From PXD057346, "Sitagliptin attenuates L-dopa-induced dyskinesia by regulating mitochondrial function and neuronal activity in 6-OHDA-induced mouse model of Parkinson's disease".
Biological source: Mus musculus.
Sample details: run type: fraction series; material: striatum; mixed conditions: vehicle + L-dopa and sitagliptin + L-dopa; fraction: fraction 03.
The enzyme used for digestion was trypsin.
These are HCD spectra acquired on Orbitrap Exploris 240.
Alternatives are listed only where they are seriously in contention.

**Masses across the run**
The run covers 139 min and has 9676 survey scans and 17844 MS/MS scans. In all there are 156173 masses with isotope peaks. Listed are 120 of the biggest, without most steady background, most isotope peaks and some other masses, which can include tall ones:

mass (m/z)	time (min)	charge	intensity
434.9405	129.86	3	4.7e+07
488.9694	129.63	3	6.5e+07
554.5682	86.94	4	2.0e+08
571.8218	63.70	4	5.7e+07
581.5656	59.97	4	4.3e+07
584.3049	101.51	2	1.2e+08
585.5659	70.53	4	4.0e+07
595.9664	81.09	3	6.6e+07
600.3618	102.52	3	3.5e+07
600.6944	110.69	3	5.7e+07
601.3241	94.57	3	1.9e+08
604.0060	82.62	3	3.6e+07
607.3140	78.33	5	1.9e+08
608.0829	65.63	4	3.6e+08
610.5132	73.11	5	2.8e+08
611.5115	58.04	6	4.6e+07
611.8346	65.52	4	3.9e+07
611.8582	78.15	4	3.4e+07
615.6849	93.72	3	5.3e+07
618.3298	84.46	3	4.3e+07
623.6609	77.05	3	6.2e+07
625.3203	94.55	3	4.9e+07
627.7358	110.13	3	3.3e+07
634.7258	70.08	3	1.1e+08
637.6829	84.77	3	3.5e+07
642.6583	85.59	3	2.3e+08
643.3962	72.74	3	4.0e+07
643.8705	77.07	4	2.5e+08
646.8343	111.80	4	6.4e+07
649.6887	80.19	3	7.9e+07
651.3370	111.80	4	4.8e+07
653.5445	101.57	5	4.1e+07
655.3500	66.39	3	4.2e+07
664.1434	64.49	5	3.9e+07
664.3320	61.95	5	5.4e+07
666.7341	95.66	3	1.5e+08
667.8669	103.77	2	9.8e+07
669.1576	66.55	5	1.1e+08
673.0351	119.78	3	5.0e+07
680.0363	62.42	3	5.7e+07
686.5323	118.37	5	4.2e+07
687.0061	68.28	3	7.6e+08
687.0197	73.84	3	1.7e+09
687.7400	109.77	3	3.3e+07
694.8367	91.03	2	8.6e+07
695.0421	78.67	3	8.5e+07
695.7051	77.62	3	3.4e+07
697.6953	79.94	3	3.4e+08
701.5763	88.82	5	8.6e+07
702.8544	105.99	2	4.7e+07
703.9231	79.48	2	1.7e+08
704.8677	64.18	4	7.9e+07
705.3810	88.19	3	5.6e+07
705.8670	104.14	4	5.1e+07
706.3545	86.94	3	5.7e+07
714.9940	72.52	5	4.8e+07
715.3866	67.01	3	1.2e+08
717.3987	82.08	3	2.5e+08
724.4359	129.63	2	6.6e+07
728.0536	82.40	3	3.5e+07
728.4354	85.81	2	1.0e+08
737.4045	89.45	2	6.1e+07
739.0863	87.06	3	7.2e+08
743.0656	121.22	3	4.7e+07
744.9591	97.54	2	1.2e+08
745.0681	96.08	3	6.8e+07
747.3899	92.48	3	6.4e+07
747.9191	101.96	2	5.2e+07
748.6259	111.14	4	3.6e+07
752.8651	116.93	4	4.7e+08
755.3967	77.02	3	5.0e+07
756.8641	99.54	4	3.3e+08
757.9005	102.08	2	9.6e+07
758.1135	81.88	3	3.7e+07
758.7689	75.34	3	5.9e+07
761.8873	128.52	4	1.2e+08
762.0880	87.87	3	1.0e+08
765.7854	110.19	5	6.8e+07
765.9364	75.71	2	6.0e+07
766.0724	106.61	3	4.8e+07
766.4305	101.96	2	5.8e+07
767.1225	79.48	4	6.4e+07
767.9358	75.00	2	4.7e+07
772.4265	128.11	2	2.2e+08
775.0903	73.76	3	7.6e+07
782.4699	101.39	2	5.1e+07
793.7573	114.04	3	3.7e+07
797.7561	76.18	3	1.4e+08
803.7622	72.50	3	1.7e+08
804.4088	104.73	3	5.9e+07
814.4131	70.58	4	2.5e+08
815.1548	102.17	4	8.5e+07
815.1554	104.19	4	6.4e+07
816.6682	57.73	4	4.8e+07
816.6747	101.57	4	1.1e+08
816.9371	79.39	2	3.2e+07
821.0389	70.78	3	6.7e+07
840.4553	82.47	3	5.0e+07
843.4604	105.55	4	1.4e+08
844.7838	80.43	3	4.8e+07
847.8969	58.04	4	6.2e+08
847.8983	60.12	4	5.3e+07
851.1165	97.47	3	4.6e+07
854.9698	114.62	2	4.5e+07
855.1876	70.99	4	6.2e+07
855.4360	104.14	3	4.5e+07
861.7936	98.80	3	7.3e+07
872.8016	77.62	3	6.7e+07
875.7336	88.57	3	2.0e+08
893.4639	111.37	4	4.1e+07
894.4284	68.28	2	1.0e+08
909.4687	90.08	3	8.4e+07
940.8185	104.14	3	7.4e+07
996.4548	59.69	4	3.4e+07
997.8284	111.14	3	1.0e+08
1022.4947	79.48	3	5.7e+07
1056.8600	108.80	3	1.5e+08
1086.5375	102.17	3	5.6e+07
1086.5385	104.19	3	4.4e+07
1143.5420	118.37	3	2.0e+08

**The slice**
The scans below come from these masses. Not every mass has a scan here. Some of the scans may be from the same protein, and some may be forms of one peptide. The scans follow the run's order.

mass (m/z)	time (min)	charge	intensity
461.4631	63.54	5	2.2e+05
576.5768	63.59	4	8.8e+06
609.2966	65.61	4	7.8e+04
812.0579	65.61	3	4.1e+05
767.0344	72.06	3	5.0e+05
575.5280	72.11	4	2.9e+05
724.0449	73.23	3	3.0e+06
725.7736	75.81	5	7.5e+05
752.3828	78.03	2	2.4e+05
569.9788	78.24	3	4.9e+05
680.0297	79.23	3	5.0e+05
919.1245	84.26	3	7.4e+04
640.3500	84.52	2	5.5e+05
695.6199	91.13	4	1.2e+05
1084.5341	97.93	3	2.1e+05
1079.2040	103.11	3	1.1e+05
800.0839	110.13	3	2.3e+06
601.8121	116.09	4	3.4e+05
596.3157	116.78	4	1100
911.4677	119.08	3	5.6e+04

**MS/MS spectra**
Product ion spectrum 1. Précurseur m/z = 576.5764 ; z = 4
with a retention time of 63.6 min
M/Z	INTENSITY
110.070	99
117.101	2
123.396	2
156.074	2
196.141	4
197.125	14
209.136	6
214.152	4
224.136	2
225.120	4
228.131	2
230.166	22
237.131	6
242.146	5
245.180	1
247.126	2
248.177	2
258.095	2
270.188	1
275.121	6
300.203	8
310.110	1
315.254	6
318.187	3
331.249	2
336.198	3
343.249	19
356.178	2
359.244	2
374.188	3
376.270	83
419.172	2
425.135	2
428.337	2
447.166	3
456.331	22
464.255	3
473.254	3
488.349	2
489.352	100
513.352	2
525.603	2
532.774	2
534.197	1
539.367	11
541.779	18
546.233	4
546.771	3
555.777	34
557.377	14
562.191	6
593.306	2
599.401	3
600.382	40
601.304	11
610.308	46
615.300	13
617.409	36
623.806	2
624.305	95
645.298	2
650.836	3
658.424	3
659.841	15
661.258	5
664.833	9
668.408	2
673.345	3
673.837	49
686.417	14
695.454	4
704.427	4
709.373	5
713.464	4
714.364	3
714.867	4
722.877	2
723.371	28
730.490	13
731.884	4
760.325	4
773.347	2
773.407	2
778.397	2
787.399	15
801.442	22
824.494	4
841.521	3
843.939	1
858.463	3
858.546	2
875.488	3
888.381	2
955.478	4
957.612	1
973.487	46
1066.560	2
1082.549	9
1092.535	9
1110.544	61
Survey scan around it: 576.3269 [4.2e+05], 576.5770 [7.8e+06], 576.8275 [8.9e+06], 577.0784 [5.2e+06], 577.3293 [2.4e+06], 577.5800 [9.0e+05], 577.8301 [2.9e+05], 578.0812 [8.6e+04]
Fragment annotation:
  376.270 y1 +K[+229.1629]
  489.352 y2 +L
  245.180 y2 2+
  617.409 y3 +Q
  730.490 y4 +L
  858.546 y5 +Q
  957.612 y6 +V
  343.249 b1 +[+229.1629]-I
  456.331 b2 +I
  557.377 b3 +T
  686.417 b4 +E
  801.442 b5 +N[+0.9840]
  858.463 b6 +G
  973.487 b7 +D
  1110.544 b8 +H
  555.777 b8 2+
  624.305 b9 2+ +H
  673.837 b10 2+ +V
  723.371 b11 2+ +V
  787.399 b12 2+ +Q
  843.939 b13 2+ +L
  359.244 y1-NH3
  599.401 y3-H2O
  600.382 y3-NH3
  713.464 y4-NH3
  841.521 y5-NH3
  539.367 b3-H2O
  668.408 b4-H2O
  955.478 b7-H2O
  1092.535 b8-H2O
  546.771 b8-H2O 2+
  615.300 b9-H2O 2+
  664.833 b10-H2O 2+
  714.364 b11-H2O 2+
  778.397 b12-H2O 2+
  315.254 a1
  428.337 a2
  658.424 a4
  1082.549 a8
  209.136 internal-HV-CO
  214.152 internal-QL-CO
  228.131 internal-VQ
  237.131 internal-HV
  242.146 internal-QL
  247.126 internal-HH-CO
  275.121 internal-HH
  310.110 internal-GDH
  336.198 internal-HVV
  374.188 internal-HHV
  425.135 internal-N[+0.9840]GDH
  447.166 internal-GDHH
  464.255 internal-HVVQ
  473.254 internal-HHVV
  110.070 immonium H
  230.166 cleaved tag
  714.867 b11-H2O 2+ isotope
Suggested sequence: [+229.1629]-IITEN[+0.9840]GDHHVVQLQLK[+229.1629]
Confidence in the match: near certain, 99%

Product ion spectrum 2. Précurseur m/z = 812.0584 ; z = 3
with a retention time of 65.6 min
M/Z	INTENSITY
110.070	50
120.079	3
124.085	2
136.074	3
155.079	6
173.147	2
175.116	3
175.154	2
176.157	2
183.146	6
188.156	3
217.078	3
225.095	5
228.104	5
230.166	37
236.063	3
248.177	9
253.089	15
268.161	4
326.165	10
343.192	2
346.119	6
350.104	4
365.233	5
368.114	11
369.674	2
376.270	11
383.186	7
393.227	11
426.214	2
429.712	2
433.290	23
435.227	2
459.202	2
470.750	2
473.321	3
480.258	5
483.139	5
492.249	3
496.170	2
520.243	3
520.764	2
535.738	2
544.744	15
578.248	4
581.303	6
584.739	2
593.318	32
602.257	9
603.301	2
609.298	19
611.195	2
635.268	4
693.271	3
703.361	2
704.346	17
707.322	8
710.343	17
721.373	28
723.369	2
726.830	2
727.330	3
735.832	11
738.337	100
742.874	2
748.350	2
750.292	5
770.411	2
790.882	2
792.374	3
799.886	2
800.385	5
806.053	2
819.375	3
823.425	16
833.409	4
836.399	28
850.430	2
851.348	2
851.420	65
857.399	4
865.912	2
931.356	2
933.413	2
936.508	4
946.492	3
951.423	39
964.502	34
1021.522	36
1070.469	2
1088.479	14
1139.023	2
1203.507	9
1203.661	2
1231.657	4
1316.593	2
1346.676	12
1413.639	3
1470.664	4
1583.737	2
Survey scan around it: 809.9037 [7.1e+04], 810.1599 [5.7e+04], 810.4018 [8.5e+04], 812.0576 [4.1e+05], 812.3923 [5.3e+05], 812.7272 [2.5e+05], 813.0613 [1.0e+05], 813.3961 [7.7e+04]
Fragment annotation:
  376.270 y1 +K[+229.1629]
  433.290 y2 +G
  593.318 y3 +C[+57.0215]
  721.373 y4 +Q
  836.399 y5 +D
  951.423 y6 +D
  1088.479 y7 +H
  544.744 y7 2+
  1203.507 y8 +D
  602.257 y8 2+
  1316.593 y9 +L
  1413.639 y10 +P
  707.322 y10 2+
  1470.664 y11 +G
  735.832 y11 2+
  1583.737 y12 +L
  792.374 y12 2+
  393.227 b1 +[+229.1629]-Y
  480.258 b2 +S
  609.298 b3 +E
  738.337 b4 +E
  851.420 b5 +I
  964.502 b6 +L
  1021.522 b7 +G
  1231.657 b9 +PL
  1346.676 b10 +D
  799.886 b12 2+ +HD
  857.399 b13 2+ +D
  703.361 y4-H2O
  704.346 y4-NH3
  819.375 y5-NH3
  933.413 y6-H2O
  1070.469 y7-H2O
  535.738 y7-H2O 2+
  726.830 y11-H2O 2+
  833.409 b5-H2O
  946.492 b6-H2O
  790.882 b12-H2O 2+
  365.233 a1
  581.303 a3
  710.343 a4
  823.425 a5
  936.508 a6
  1203.661 a9
  806.053 prec-H2O 3+
  155.079 internal-GP
  217.078 internal-SE
  225.095 internal-DH-CO
  253.089 internal-DH
  268.161 internal-LGP
  326.165 internal-PLD
  346.119 internal-SEE
  368.114 internal-DHD
  383.186 internal-GPLD
  459.202 internal-SEEI
  483.139 internal-DHDD
  496.170 internal-HDDQ
  578.248 internal-PLDHD
  693.271 internal-PLDHDD
  110.070 immonium H
  136.074 immonium Y
  230.166 cleaved tag
  727.330 y11-H2O 2+ isotope
Suggested sequence: [+229.1629]-YSEEILGPLDHDDQC[+57.0215]GK[+229.1629]
Confidence in the match: near certain, 99%

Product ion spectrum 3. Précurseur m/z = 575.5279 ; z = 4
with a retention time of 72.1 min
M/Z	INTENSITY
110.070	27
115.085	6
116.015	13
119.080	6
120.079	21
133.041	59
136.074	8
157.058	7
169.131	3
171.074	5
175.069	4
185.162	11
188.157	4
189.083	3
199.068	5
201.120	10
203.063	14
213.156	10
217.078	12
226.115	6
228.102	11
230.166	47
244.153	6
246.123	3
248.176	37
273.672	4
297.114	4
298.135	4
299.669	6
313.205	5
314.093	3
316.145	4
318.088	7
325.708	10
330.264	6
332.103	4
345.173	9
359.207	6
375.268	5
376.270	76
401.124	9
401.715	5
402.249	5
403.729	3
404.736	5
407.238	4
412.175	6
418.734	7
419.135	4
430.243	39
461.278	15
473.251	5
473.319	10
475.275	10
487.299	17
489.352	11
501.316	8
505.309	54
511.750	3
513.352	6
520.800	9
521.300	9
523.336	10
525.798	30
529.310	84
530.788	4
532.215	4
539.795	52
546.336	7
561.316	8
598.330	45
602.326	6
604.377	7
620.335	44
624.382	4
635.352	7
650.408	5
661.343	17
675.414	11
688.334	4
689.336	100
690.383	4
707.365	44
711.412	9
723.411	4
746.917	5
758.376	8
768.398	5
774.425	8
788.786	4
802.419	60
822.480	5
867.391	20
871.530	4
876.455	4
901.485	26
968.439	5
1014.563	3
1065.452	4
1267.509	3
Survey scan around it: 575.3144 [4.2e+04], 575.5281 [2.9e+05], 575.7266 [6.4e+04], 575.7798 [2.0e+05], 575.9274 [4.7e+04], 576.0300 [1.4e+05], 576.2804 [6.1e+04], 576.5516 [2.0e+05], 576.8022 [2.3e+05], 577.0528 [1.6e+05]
Fragment annotation:
  376.270 y1 +K[+229.1629]
  505.309 y2 +E
  620.335 y3 +D
  707.365 y4 +S
  867.391 y5 +C[+57.0215]
  968.439 y6 +T
  359.207 b1 +[+229.1629]-E
  430.243 b2 +A
  529.310 b3 +V
  689.336 b4 +C[+57.0215]
  802.419 b5 +I
  901.485 b6 +V
  1014.563 b7 +L
  487.299 y2-H2O
  244.153 y2-H2O 2+
  602.326 y3-H2O
  1065.452 y7-H2O
  1267.509 y9-H2O
  402.249 a2
  501.316 a3
  661.343 a4
  774.425 a5
  175.069 internal-SD-CO
  185.162 internal-IV-CO
  189.083 internal-DT-CO
  199.068 internal-DT-H2O
  201.120 internal-LS
  203.063 internal-SD
  213.156 internal-IV
  217.078 internal-DT
  298.135 internal-LSD-H2O
  314.093 internal-DDT-H2O
  316.145 internal-LSD
  318.088 internal-SDD
  332.103 internal-DDT
  419.135 internal-SDDT
  133.041 immonium C(cam)
  230.166 cleaved tag
Suggested sequence: [+229.1629]-EAVC[+57.0215]IVLSDDTC[+57.0215]SDEK[+229.1629]
Confidence in the match: near certain, 99%

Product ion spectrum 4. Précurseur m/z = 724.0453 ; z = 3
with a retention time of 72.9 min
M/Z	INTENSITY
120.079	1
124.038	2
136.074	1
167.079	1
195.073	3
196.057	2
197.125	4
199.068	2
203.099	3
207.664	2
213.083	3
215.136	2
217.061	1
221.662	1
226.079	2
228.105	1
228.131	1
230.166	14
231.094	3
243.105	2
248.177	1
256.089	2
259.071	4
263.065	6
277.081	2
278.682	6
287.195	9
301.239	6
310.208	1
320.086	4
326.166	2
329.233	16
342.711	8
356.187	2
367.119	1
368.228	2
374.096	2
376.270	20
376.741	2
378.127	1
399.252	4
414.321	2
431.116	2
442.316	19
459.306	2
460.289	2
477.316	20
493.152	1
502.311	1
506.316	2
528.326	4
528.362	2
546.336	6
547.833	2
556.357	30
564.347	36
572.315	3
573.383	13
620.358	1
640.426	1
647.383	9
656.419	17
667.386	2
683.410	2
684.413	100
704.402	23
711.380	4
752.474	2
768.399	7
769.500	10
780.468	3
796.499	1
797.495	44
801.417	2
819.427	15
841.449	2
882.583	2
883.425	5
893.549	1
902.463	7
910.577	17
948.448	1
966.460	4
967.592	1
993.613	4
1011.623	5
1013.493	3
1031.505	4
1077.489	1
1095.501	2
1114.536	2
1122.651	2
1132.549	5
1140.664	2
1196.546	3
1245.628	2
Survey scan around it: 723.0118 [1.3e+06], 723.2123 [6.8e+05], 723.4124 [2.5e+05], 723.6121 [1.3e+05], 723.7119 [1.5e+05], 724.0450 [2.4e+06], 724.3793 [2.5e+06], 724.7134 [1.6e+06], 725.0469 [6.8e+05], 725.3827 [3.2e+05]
Fragment annotation:
  376.270 y1 +K[+229.1629]
  477.316 y2 +T
  564.347 y3 +S
  711.380 y4 +M[+15.9949]
  768.399 y5 +G
  883.425 y6 +D
  329.233 b1 +[+229.1629]-V
  442.316 b2 +I
  556.357 b3 +N
  684.413 b4 +Q
  797.495 b5 +I
  910.577 b6 +L
  1011.623 b7 +T
  1140.664 b8 +E
  459.306 y2-H2O
  460.289 y2-NH3
  546.336 y3-H2O
  647.383 y4-CH4SO
  704.402 y5-CH4SO
  819.427 y6-CH4SO
  966.460 y7-CH4SO
  1095.501 y8-CH4SO
  1196.546 y9-CH4SO
  667.386 b4-NH3
  780.468 b5-NH3
  893.549 b6-NH3
  993.613 b7-H2O
  1122.651 b8-H2O
  301.239 a1
  414.321 a2
  528.362 a3
  656.419 a4
  769.500 a5
  882.583 a6
  197.125 internal-LT-H2O
  203.099 internal-TE-CO
  213.083 internal-TE-H2O
  215.136 internal-LT
  228.131 internal-IN
  231.094 internal-TE
  243.105 internal-NQ
  259.071 internal-EM[+15.9949]-H2O
  263.065 internal-M[+15.9949]D
  277.081 internal-EM[+15.9949]
  320.086 internal-M[+15.9949]DG
  356.187 internal-INQ
  378.127 internal-TEM[+15.9949]
  493.152 internal-TEM[+15.9949]D
  230.166 cleaved tag
Suggested sequence: [+229.1629]-VINQILTEM[+15.9949]DGM[+15.9949]STK[+229.1629]
Confidence in the match: near certain, 99%

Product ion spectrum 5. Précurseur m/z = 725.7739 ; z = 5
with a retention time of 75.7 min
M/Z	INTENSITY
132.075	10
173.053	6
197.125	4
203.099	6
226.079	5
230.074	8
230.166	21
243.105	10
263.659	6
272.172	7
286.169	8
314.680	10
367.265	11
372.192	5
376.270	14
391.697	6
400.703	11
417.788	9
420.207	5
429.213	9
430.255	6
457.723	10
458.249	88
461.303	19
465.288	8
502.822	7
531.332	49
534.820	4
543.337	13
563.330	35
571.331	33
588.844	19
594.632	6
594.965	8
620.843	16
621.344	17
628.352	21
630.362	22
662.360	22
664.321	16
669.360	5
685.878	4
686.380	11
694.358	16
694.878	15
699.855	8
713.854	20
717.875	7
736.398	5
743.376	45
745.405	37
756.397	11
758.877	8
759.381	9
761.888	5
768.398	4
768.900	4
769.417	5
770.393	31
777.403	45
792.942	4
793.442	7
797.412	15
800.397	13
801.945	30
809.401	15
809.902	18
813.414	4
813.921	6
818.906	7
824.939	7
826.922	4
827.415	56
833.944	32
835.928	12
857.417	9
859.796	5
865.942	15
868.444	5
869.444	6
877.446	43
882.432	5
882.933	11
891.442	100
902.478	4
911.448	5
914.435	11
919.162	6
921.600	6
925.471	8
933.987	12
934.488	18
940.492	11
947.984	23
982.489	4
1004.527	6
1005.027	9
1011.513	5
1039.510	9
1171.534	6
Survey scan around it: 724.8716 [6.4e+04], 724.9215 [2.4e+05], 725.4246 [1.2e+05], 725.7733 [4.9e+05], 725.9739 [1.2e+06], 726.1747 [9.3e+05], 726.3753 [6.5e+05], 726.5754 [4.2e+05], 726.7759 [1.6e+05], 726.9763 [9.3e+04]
Fragment annotation:
  376.270 y1 +K[+229.1629]
  367.265 y2 2+ +K[+229.1629]
  417.788 y3 2+ +T
  921.600 y4 +S
  461.303 y4 2+
  534.820 y5 2+ +M[+15.9949]
  563.330 y6 2+ +G
  620.843 y7 2+ +D
  694.358 y8 2+ +M[+15.9949]
  758.877 y9 2+ +E
  809.401 y10 2+ +T
  865.942 y11 2+ +L
  458.249 b3 +[+229.1629]-GGN
  571.331 b4 +I
  628.352 b5 +G
  743.376 b6 +D
  800.397 b7 +G
  857.417 b8 +G
  914.435 b9 +G
  1171.534 b12 +AAD
  664.321 b13 2+ +R
  713.854 b14 2+ +V
  770.393 b15 2+ +I
  827.415 b16 2+ +N
  891.442 b17 2+ +Q
  947.984 b18 2+ +I
  1004.527 b19 2+ +L
  502.822 y5-CH4SO 2+
  531.332 y6-CH4SO 2+
  588.844 y7-CH4SO 2+
  662.360 y8-CH4SO 2+
  777.403 y10-CH4SO 2+
  833.944 y11-CH4SO 2+
  761.888 b15-NH3 2+
  818.906 b16-NH3 2+
  882.432 b17-H2O 2+
  882.933 b17-NH3 2+
  430.255 a3
  543.337 a4
  173.053 internal-GD
  230.074 internal-GDG
  243.105 internal-NQ
  230.166 cleaved tag
  621.344 y7 2+ isotope
  759.381 y9 2+ isotope
  809.902 y10 2+ isotope
  1005.027 b19 2+ isotope
Suggested sequence: [+229.1629]-GGNIGDGGGAADRVINQILTEM[+15.9949]DGM[+15.9949]STK[+229.1629]K[+229.1629]
Confidence in the match: near certain, 99%

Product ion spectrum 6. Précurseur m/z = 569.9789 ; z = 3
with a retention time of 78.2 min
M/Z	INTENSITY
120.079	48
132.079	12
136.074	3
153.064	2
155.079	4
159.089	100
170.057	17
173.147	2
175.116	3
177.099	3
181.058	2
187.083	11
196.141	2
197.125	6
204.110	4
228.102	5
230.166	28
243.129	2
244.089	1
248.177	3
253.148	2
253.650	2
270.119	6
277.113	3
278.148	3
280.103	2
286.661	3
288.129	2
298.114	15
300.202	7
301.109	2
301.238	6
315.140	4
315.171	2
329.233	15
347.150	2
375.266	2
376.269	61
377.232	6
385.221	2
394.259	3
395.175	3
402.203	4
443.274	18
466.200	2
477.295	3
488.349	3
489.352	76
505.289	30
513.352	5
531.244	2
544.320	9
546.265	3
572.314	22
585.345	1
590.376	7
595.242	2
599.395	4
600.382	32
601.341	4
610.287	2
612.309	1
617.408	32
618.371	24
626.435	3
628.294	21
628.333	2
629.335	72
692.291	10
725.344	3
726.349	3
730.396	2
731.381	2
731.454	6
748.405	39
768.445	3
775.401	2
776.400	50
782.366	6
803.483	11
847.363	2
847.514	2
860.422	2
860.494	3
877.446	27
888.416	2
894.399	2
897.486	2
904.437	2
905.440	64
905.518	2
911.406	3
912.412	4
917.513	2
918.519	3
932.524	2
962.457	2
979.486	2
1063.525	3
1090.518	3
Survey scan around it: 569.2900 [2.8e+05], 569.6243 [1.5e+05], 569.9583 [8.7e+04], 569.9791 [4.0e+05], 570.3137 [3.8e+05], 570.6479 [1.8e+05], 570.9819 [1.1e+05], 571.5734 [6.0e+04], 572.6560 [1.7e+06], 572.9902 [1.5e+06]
Fragment annotation:
  376.269 y1 +K[+229.1629]
  489.352 y2 +L
  617.408 y3 +Q
  803.483 y4 +W
  932.524 y5 +E
  329.233 b1 +[+229.1629]-V
  443.274 b2 +N
  572.314 b3 +E
  629.335 b4 +G
  776.400 b5 +F
  905.440 b6 +E
  599.395 y3-H2O
  600.382 y3-NH3
  612.309 b4-NH3
  888.416 b6-NH3
  301.238 a1
  544.320 a3
  601.341 a4
  748.405 a5
  877.446 a6
  244.089 internal-NE
  277.113 internal-FE
  301.109 internal-NEG
  315.140 internal-WQ
  120.079 immonium F
  159.089 immonium W
  230.166 cleaved tag
Suggested sequence: [+229.1629]-VNEGFEWQLK[+229.1629]
Confidence in the match: near certain, 99%
Apparently also in the isolation window: [+229.1629]-FQILEGPPESM[+15.9949]GR (3+), giving y1 175.116, y4 466.200, b2 505.289, y5 595.242, b3 618.371, y6 692.291, b4 731.454, b5 860.494, b6 917.513

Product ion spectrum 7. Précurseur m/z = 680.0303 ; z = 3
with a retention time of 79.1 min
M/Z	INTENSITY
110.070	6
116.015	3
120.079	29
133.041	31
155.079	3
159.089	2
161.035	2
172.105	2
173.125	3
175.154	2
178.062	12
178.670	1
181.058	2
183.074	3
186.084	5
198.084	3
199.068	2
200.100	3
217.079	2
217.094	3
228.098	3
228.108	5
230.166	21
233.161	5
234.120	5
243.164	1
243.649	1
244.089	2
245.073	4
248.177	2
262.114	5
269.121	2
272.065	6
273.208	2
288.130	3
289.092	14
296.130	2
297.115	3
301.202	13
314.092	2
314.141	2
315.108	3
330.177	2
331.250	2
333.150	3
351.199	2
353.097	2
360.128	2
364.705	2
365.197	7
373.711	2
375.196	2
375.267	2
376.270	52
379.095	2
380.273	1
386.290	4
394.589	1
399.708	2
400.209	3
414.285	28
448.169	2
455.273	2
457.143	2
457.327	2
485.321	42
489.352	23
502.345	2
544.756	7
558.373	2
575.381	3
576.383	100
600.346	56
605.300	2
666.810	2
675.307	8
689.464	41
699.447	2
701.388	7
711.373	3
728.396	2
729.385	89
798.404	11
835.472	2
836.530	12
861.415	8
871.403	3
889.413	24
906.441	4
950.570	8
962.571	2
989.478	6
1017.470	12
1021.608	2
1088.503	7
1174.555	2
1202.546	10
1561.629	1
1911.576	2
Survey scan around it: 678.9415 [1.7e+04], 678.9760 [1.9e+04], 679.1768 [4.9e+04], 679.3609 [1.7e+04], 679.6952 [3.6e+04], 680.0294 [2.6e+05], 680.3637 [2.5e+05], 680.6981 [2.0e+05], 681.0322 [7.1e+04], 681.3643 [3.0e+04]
Fragment annotation:
  376.270 y1 +K[+229.1629]
  489.352 y2 +I
  576.383 y3 +S
  689.464 y4 +I
  836.530 y5 +F
  950.570 y6 +N
  1021.608 y7 +A
  301.202 b1 +[+229.1629]-A
  414.285 b2 +I
  485.321 b3 +A
  600.346 b4 +N[+0.9840]
  729.385 b5 +E
  889.413 b6 +C[+57.0215]
  1017.470 b7 +Q
  1088.503 b8 +A
  1202.546 b9 +N
  558.373 y3-H2O
  711.373 b5-H2O
  871.403 b6-H2O
  273.208 a1
  386.290 a2
  457.327 a3
  701.388 a5
  861.415 a6
  989.478 a7
  1174.555 a9
  172.105 internal-QA-CO
  186.084 internal-AN
  200.100 internal-QA
  217.079 internal-N[+0.9840]E-CO
  234.120 internal-NF-CO
  245.073 internal-N[+0.9840]E
  262.114 internal-NF
  289.092 internal-C[+57.0215]Q
  314.141 internal-QAN
  333.150 internal-ANF
  360.128 internal-C[+57.0215]QA
  375.196 internal-NFI
  120.079 immonium F
  133.041 immonium C(cam)
  230.166 cleaved tag
Suggested sequence: [+229.1629]-AIAN[+0.9840]EC[+57.0215]QANFISIK[+229.1629]
Confidence in the match: near certain, 99%

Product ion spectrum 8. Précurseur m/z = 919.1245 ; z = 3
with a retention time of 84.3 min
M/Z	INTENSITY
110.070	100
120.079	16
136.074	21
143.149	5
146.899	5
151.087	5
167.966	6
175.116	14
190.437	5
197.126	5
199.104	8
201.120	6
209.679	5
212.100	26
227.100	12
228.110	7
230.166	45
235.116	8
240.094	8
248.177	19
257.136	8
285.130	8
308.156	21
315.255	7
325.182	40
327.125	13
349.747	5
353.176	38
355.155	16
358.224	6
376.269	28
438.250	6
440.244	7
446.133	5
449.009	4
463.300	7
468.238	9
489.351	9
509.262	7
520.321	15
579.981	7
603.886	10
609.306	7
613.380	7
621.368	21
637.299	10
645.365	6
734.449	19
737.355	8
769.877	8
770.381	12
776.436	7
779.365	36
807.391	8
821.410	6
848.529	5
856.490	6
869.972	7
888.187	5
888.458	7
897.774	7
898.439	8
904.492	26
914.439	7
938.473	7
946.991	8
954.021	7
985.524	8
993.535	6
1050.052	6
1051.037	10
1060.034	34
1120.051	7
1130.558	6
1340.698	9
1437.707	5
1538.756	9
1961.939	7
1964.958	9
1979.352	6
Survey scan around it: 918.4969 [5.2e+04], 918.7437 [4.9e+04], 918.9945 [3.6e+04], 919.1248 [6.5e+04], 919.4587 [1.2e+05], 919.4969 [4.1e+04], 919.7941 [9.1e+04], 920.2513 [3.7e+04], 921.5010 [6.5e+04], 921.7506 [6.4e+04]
Fragment annotation: none made
Suggested sequence: unknown

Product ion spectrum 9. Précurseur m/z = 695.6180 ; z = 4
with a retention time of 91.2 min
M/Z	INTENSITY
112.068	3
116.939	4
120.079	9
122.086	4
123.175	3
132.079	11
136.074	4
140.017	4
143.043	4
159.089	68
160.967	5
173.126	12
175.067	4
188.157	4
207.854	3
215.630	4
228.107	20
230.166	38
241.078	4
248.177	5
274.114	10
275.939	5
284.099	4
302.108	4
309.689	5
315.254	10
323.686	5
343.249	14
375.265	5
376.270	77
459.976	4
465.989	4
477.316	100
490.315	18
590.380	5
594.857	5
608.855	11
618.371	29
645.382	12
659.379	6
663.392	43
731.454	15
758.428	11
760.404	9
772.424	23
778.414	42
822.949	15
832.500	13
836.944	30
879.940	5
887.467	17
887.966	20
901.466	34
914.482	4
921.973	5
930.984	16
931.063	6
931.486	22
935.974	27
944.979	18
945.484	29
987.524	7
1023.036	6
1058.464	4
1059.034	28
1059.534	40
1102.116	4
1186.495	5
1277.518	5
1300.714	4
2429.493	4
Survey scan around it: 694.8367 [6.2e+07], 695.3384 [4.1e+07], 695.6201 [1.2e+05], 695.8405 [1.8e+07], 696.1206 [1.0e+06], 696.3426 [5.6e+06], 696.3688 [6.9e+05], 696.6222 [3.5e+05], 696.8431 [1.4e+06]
Fragment annotation:
  376.270 y1 +K[+229.1629]
  477.316 y2 +T
  663.392 y3 +W
  778.414 y4 +D
  343.249 b1 +[+229.1629]-L
  490.315 b2 +F
  618.371 b3 +Q
  731.454 b4 +L
  832.500 b5 +T
  608.855 b8 2+ +VER
  659.379 b9 2+ +T
  772.424 b11 2+ +PE
  836.944 b12 2+ +E
  901.466 b13 2+ +E
  944.979 b14 2+ +S
  1059.034 b16 2+ +ID
  645.382 y3-H2O
  323.686 y3-NH3 2+
  760.404 y4-H2O
  1300.714 b9-NH3
  935.974 b14-H2O 2+
  315.254 a1
  590.380 a3
  274.114 internal-DW-CO
  302.108 internal-DW
  120.079 immonium F
  159.089 immonium W
  230.166 cleaved tag
  945.484 b14 2+ isotope
  1059.534 b16 2+ isotope
Suggested sequence: [+229.1629]-LFQLTVERTPEEESIDWTK[+229.1629]
Confidence in the match: near certain, 99%

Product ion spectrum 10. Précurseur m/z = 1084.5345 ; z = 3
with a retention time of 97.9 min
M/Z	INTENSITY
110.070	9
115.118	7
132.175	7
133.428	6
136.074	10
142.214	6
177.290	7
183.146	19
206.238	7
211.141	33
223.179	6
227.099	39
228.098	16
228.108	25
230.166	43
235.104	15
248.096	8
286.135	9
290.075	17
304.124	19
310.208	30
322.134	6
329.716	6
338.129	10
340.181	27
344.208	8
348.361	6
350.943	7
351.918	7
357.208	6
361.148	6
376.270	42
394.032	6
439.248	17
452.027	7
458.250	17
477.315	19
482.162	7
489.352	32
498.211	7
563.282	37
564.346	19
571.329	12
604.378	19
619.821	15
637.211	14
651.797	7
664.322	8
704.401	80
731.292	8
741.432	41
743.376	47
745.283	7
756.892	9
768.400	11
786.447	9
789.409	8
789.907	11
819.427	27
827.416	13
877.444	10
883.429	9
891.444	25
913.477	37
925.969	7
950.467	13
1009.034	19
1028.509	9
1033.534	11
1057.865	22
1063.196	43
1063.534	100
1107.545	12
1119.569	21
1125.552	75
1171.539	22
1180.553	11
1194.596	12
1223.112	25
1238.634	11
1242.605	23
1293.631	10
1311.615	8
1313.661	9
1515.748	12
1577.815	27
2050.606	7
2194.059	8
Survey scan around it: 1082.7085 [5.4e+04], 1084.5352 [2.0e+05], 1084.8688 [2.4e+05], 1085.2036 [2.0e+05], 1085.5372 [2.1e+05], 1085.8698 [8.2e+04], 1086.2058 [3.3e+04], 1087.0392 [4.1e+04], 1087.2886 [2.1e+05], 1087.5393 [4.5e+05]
Relative to scan 5, this peptide measures about 373.25 Da lighter. The peaks in common include scan 5's b3, b4, b6, b12, b13 2+, b16 2+, b17 2+ and y1.
Fragment annotation:
  376.270 y1 +K[+229.1629]
  477.315 y2 +T
  564.346 y3 +S
  768.400 y5 +GM[+15.9949]
  883.429 y6 +D
  344.208 b2 +[+229.1629]-GG
  458.250 b3 +N
  571.329 b4 +I
  743.376 b6 +GD
  1171.539 b12
  664.322 b13 2+ +R
  827.416 b16 2+ +VIN
  891.444 b17 2+ +Q
  1119.569 b21 2+
  1242.605 b23 2+ +MD
  704.401 y5-CH4SO
  819.427 y6-CH4SO
  950.467 y7-CH4SO
  1180.553 y9-CH4SO
  1293.631 y10-CH4SO
  1125.552 y18-NH3 2+
  1063.196 prec-CH4SO 3+
  286.135 internal-IGD
  230.166 cleaved tag
  1063.534 prec-CH4SO 3+ isotope
Suggested sequence: [+229.1629]-GGNIGDGGGAADRVINQILTEMDGM[+15.9949]STK[+229.1629]
Confidence in the match: near certain, 99%

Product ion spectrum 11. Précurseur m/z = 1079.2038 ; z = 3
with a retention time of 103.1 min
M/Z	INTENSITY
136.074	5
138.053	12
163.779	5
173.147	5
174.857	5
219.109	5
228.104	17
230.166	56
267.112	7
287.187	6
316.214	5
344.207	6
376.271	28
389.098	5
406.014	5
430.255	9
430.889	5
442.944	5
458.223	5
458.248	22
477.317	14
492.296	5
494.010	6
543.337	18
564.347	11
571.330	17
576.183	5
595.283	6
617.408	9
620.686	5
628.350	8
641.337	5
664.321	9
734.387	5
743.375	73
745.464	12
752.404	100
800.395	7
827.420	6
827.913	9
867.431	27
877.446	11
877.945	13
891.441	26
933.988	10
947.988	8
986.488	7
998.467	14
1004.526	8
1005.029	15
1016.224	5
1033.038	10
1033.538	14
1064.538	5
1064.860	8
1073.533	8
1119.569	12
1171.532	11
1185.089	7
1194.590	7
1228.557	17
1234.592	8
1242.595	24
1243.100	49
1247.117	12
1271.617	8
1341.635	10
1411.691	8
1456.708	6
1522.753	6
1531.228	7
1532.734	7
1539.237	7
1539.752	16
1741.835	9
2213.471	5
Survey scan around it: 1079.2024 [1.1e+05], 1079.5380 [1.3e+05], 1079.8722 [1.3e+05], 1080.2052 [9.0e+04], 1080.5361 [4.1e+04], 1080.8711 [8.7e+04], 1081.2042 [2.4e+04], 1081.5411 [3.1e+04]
Against scan 10, this peptide measures about 15.99 Da lighter. The peaks in common include scan 10's b13 2+, b16 2+, b17 2+, b21 2+, b23 2+, y1, y2 and y3. Moved by the same mass: that scan's y5 to 752.404, y6 to 867.431.
Fragment annotation:
  376.271 y1 +K[+229.1629]
  477.317 y2 +T
  564.347 y3 +S
  752.404 y5 +GM
  867.431 y6 +D
  998.467 y7 +M
  1228.557 y9 +TE
  1341.635 y10 +L
  1033.038 y16 2+
  1247.117 y22 2+
  287.187 b1 +[+229.1629]-G
  344.207 b2 +G
  458.248 b3 +N
  571.330 b4 +I
  628.350 b5 +G
  743.375 b6 +D
  800.395 b7 +G
  1171.532 b12
  664.321 b13 2+ +R
  827.420 b16 2+ +VIN
  891.441 b17 2+ +Q
  947.988 b18 2+ +I
  1004.526 b19 2+ +L
  1119.569 b21 2+ +TE
  1185.089 b22 2+ +M
  1242.595 b23 2+ +D
  734.387 y5-H2O
  1522.753 b15-NH3
  316.214 a2
  430.255 a3
  543.337 a4
  1073.533 prec-NH3 3+
  230.166 cleaved tag
  1005.029 b19 2+ isotope
  1033.538 y16 2+ isotope
  1243.100 b23 2+ isotope
Suggested sequence: [+229.1629]-GGNIGDGGGAADRVINQILTEMDGMSTK[+229.1629]
Confidence in the match: near certain, 99%

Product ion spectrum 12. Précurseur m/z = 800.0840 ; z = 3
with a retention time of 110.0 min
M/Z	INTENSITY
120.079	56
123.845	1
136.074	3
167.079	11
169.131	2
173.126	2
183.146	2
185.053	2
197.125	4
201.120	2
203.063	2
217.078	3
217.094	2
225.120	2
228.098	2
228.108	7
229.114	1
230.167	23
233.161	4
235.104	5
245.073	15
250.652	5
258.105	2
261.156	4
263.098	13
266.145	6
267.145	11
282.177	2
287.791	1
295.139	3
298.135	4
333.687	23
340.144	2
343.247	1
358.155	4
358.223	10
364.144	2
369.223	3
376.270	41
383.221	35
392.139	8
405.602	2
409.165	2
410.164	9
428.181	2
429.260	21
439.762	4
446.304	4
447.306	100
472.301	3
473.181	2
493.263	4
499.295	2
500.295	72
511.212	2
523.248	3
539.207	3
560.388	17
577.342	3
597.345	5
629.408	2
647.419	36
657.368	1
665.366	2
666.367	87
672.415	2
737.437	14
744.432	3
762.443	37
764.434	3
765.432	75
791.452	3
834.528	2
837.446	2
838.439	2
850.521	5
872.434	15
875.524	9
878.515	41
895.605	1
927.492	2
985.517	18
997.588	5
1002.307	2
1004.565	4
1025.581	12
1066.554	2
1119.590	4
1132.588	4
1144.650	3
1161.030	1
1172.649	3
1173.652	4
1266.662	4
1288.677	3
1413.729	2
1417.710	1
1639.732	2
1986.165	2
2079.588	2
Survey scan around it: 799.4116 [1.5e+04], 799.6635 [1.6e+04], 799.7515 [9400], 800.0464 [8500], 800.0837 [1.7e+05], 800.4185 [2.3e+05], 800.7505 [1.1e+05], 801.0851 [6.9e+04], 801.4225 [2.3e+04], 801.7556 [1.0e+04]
Fragment annotation:
  376.270 y1 +K[+229.1629]
  447.306 y2 +A
  560.388 y3 +I
  647.419 y4 +S
  762.443 y5 +D
  875.524 y6 +L
  1004.565 y7 +E
  1119.590 y8 +D
  1266.662 y9 +F
  1413.729 y10 +F
  358.223 b1 +[+229.1629]-Q
  429.260 b2 +A
  500.295 b3 +A
  872.434 b6 +P[+15.9949]C[+57.0215]V
  985.517 b7 +L
  1132.588 b8 +F
  629.408 y4-H2O
  744.432 y5-H2O
  472.301 a3
  173.126 internal-SI-CO
  185.053 internal-DS-H2O
  201.120 internal-SI
  203.063 internal-DS
  217.078 internal-DE-CO
  229.114 internal-LD
  233.161 internal-LF-CO
  235.104 internal-FD-CO
  245.073 internal-DE
  261.156 internal-LF
  263.098 internal-FD
  267.145 internal-FF-CO
  295.139 internal-FF
  340.144 internal-DEL-H2O
  358.155 internal-DEL
  392.139 internal-FDE
  410.164 internal-FFD
  473.181 internal-DELD
  523.248 internal-LFFD
  539.207 internal-FFDE
  120.079 immonium F
  230.167 cleaved tag
Suggested sequence: [+229.1629]-QAAP[+15.9949]C[+57.0215]VLFFDELDSIAK[+229.1629]
Confidence in the match: toss-up, 50%

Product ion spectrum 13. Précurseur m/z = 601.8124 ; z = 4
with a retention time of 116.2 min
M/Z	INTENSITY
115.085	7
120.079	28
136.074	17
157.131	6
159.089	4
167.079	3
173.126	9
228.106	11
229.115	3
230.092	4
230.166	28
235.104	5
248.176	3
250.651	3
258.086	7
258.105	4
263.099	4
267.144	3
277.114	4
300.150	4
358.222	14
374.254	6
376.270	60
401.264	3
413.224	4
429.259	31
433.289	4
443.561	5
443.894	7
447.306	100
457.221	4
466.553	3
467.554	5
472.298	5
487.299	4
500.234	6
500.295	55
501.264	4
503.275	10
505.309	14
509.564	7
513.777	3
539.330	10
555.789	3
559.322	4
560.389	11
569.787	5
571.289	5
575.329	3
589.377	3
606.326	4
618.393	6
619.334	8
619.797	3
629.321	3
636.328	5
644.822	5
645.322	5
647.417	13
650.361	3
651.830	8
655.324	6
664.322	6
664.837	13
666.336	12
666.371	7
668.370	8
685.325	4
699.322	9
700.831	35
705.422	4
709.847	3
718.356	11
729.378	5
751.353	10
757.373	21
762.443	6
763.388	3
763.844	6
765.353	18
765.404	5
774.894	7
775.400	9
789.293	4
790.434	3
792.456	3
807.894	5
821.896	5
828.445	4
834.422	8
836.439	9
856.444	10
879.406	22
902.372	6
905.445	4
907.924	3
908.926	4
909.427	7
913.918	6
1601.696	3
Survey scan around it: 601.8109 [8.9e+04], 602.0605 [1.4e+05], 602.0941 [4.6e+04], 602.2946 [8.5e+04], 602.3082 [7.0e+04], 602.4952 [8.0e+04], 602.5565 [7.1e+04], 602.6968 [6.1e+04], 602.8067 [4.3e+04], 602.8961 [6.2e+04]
Fragment annotation:
  376.270 y1 +K[+229.1629]
  447.306 y2 +A
  560.389 y3 +I
  647.417 y4 +S
  762.443 y5 +D
  513.777 y7 2+ +E[+21.9819]L
  571.289 y8 2+ +D
  644.822 y9 2+ +F
  718.356 y10 2+ +F
  774.894 y11 2+ +L
  358.222 b1 +[+229.1629]-Q
  429.259 b2 +A
  500.295 b3 +A
  757.373 b5 +PC[+57.0215]
  856.444 b6 +V
  709.847 y10-NH3 2+
  401.264 a2
  472.298 a3
  729.378 a5
  828.445 a6
  229.115 internal-LD
  230.092 internal-PC[+57.0215]-CO
  235.104 internal-FD-CO
  258.086 internal-PC[+57.0215]
  263.099 internal-FD
  120.079 immonium F
  230.166 cleaved tag
  645.322 y9 2+ isotope
  775.400 y11 2+ isotope
Suggested sequence: [+229.1629]-QAAPC[+57.0215]VLFFDELDSIAK[+229.1629] + a sodium ion in place of a proton (+21.982 Da) (site open)
Confidence in the match: very likely, 90%

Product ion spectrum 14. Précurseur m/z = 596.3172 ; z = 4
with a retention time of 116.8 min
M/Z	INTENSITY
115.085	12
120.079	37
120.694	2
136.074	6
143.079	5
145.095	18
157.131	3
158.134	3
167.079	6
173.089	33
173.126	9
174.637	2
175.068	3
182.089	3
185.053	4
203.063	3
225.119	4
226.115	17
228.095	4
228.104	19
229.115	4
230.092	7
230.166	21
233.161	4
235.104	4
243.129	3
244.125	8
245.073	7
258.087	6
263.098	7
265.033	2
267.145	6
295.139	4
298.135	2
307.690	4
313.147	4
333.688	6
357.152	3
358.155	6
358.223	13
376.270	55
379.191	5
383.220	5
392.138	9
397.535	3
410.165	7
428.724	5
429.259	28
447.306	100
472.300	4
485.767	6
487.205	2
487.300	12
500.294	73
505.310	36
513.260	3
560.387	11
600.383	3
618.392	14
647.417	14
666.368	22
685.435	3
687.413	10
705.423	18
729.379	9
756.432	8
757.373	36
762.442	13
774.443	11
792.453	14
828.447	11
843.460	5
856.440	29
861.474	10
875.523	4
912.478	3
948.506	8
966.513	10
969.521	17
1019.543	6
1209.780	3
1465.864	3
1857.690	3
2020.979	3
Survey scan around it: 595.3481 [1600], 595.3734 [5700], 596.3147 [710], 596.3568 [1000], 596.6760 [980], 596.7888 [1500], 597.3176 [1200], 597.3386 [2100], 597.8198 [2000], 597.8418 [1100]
Relative to scan 13, this peptide measures about 21.98 Da lighter. Shared peaks include scan 13's b3, b5, b6, y1, y2, y3, y4 and y5.
Fragment annotation:
  376.270 y1 +K[+229.1629]
  447.306 y2 +A
  560.387 y3 +I
  647.417 y4 +S
  762.442 y5 +D
  875.523 y6 +L
  358.223 b1 +[+229.1629]-Q
  429.259 b2 +A
  500.294 b3 +A
  757.373 b5 +PC[+57.0215]
  856.440 b6 +V
  969.521 b7 +L
  472.300 a3
  729.379 a5
  828.447 a6
  115.085 internal-AA-CO
  143.079 internal-AA
  175.068 internal-DS-CO
  185.053 internal-DS-H2O
  203.063 internal-DS
  225.119 internal-EL-H2O
  229.115 internal-LD
  230.092 internal-PC[+57.0215]-CO
  235.104 internal-FD-CO
  243.129 internal-EL
  245.073 internal-DE
  258.087 internal-PC[+57.0215]
  263.098 internal-FD
  267.145 internal-FF-CO
  295.139 internal-FF
  357.152 internal-PC[+57.0215]V
  358.155 internal-DEL
  392.138 internal-FDE
  410.165 internal-FFD
  120.079 immonium F
  230.166 cleaved tag
Suggested sequence: [+229.1629]-QAAPC[+57.0215]VLFFDELDSIAK[+229.1629]
Confidence in the match: near certain, 99%

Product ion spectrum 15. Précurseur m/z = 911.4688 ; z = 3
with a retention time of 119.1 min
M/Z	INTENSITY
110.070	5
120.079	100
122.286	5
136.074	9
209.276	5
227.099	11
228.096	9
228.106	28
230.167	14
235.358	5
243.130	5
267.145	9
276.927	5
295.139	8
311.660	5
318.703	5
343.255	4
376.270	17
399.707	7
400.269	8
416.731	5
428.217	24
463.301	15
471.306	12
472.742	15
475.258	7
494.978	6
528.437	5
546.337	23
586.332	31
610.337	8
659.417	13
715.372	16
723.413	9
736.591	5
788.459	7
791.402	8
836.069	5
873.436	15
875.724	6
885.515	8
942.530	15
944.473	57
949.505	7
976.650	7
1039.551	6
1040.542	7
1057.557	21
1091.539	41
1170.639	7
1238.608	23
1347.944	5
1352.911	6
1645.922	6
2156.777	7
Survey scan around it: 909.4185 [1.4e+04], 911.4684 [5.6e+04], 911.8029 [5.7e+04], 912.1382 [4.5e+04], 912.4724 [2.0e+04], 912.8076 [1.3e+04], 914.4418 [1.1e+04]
Fragment annotation:
  376.270 y1 +K[+229.1629]
  463.301 y2 +S
  610.337 y3 +M[+15.9949]
  723.413 y4 +I
  949.505 y6 +PE
  475.258 y6 2+
  400.269 b2 +[+229.1629]-AV
  471.306 b3 +A
  586.332 b4 +N[+0.9840]
  715.372 b5 +E
  873.436 b7 +TG
  944.473 b8 +A
  1091.539 b9 +F
  1238.608 b10 +F
  546.337 y3-CH4SO
  659.417 y4-CH4SO
  788.459 y5-CH4SO
  885.515 y6-CH4SO
  942.530 y7-CH4SO
  1057.557 y8-CH4SO
  1170.639 y9-CH4SO
  227.099 internal-PE
  243.130 internal-EI
  267.145 internal-FF-CO
  295.139 internal-FF
  120.079 immonium F
  230.167 cleaved tag
Suggested sequence: [+229.1629]-AVAN[+0.9840]ETGAFFFLIN[+0.9840]GPEIM[+15.9949]SK[+229.1629]
Confidence in the match: very likely, 90%
Alternatives: [+229.1629]-AVAN[+0.9840]ETGAFFFLINGPEIM[+15.9949]SK[+229.1629] at M+1 [long shot, 5%]

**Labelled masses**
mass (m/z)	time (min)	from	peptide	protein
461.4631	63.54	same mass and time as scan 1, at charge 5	[+229.1629]-IITEN[+0.9840]GDHHVVQLQLK[+229.1629]	Plxna4
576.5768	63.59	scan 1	[+229.1629]-IITEN[+0.9840]GDHHVVQLQLK[+229.1629]	Plxna4
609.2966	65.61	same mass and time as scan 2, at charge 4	[+229.1629]-YSEEILGPLDHDDQC[+57.0215]GK[+229.1629]	Plxna4
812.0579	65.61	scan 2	[+229.1629]-YSEEILGPLDHDDQC[+57.0215]GK[+229.1629]	Plxna4
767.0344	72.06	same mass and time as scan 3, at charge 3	[+229.1629]-EAVC[+57.0215]IVLSDDTC[+57.0215]SDEK[+229.1629]	Vcp
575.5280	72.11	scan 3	[+229.1629]-EAVC[+57.0215]IVLSDDTC[+57.0215]SDEK[+229.1629]	Vcp
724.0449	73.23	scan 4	[+229.1629]-VINQILTEM[+15.9949]DGM[+15.9949]STK[+229.1629]	Vcp
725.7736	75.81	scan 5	[+229.1629]-GGNIGDGGGAADRVINQILTEM[+15.9949]DGM[+15.9949]STK[+229.1629]K[+229.1629]	Vcp
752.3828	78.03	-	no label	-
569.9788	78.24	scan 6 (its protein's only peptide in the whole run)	[+229.1629]-VNEGFEWQLK[+229.1629]	Dusp12 (rests on one peptide)
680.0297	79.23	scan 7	[+229.1629]-AIAN[+0.9840]EC[+57.0215]QANFISIK[+229.1629]	Vcp
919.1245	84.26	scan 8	no label	-
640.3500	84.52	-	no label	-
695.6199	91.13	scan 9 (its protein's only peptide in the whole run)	[+229.1629]-LFQLTVERTPEEESIDWTK[+229.1629]	Lman2 (rests on one peptide)
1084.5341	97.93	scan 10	[+229.1629]-GGNIGDGGGAADRVINQILTEMDGM[+15.9949]STK[+229.1629]	Vcp
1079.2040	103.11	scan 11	[+229.1629]-GGNIGDGGGAADRVINQILTEMDGMSTK[+229.1629]	Vcp
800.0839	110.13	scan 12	[+229.1629]-QAAP[+15.9949]C[+57.0215]VLFFDELDSIAK[+229.1629] (only a guess)	Vcp, if the peptide is right
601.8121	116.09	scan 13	[+229.1629]-QAAPC[+57.0215]VLFFDELDSIAK[+229.1629] with a sodium ion in place of a proton (+21.982 Da); the site is not settled	Vcp
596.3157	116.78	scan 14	[+229.1629]-QAAPC[+57.0215]VLFFDELDSIAK[+229.1629]	Vcp
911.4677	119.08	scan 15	[+229.1629]-AVAN[+0.9840]ETGAFFFLIN[+0.9840]GPEIM[+15.9949]SK[+229.1629]	Vcp

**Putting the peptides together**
- Scans 1 and 2: 2 peptides of Plexin-A4 (Plxna4, Q80UG2). These scans cover residues 622-637 and 1859-1875 of its 1893 residues.
- Scans 3, 4, 5, 7, 10, 11, 13, 14 and 15: 7 peptides of Transitional endoplasmic reticulum ATPase (Vcp, Q01853). These scans cover residues 66-81, 257-277, 530-543, 568-584 and 587-615 of its 806 residues. Scan 12 may belong here too.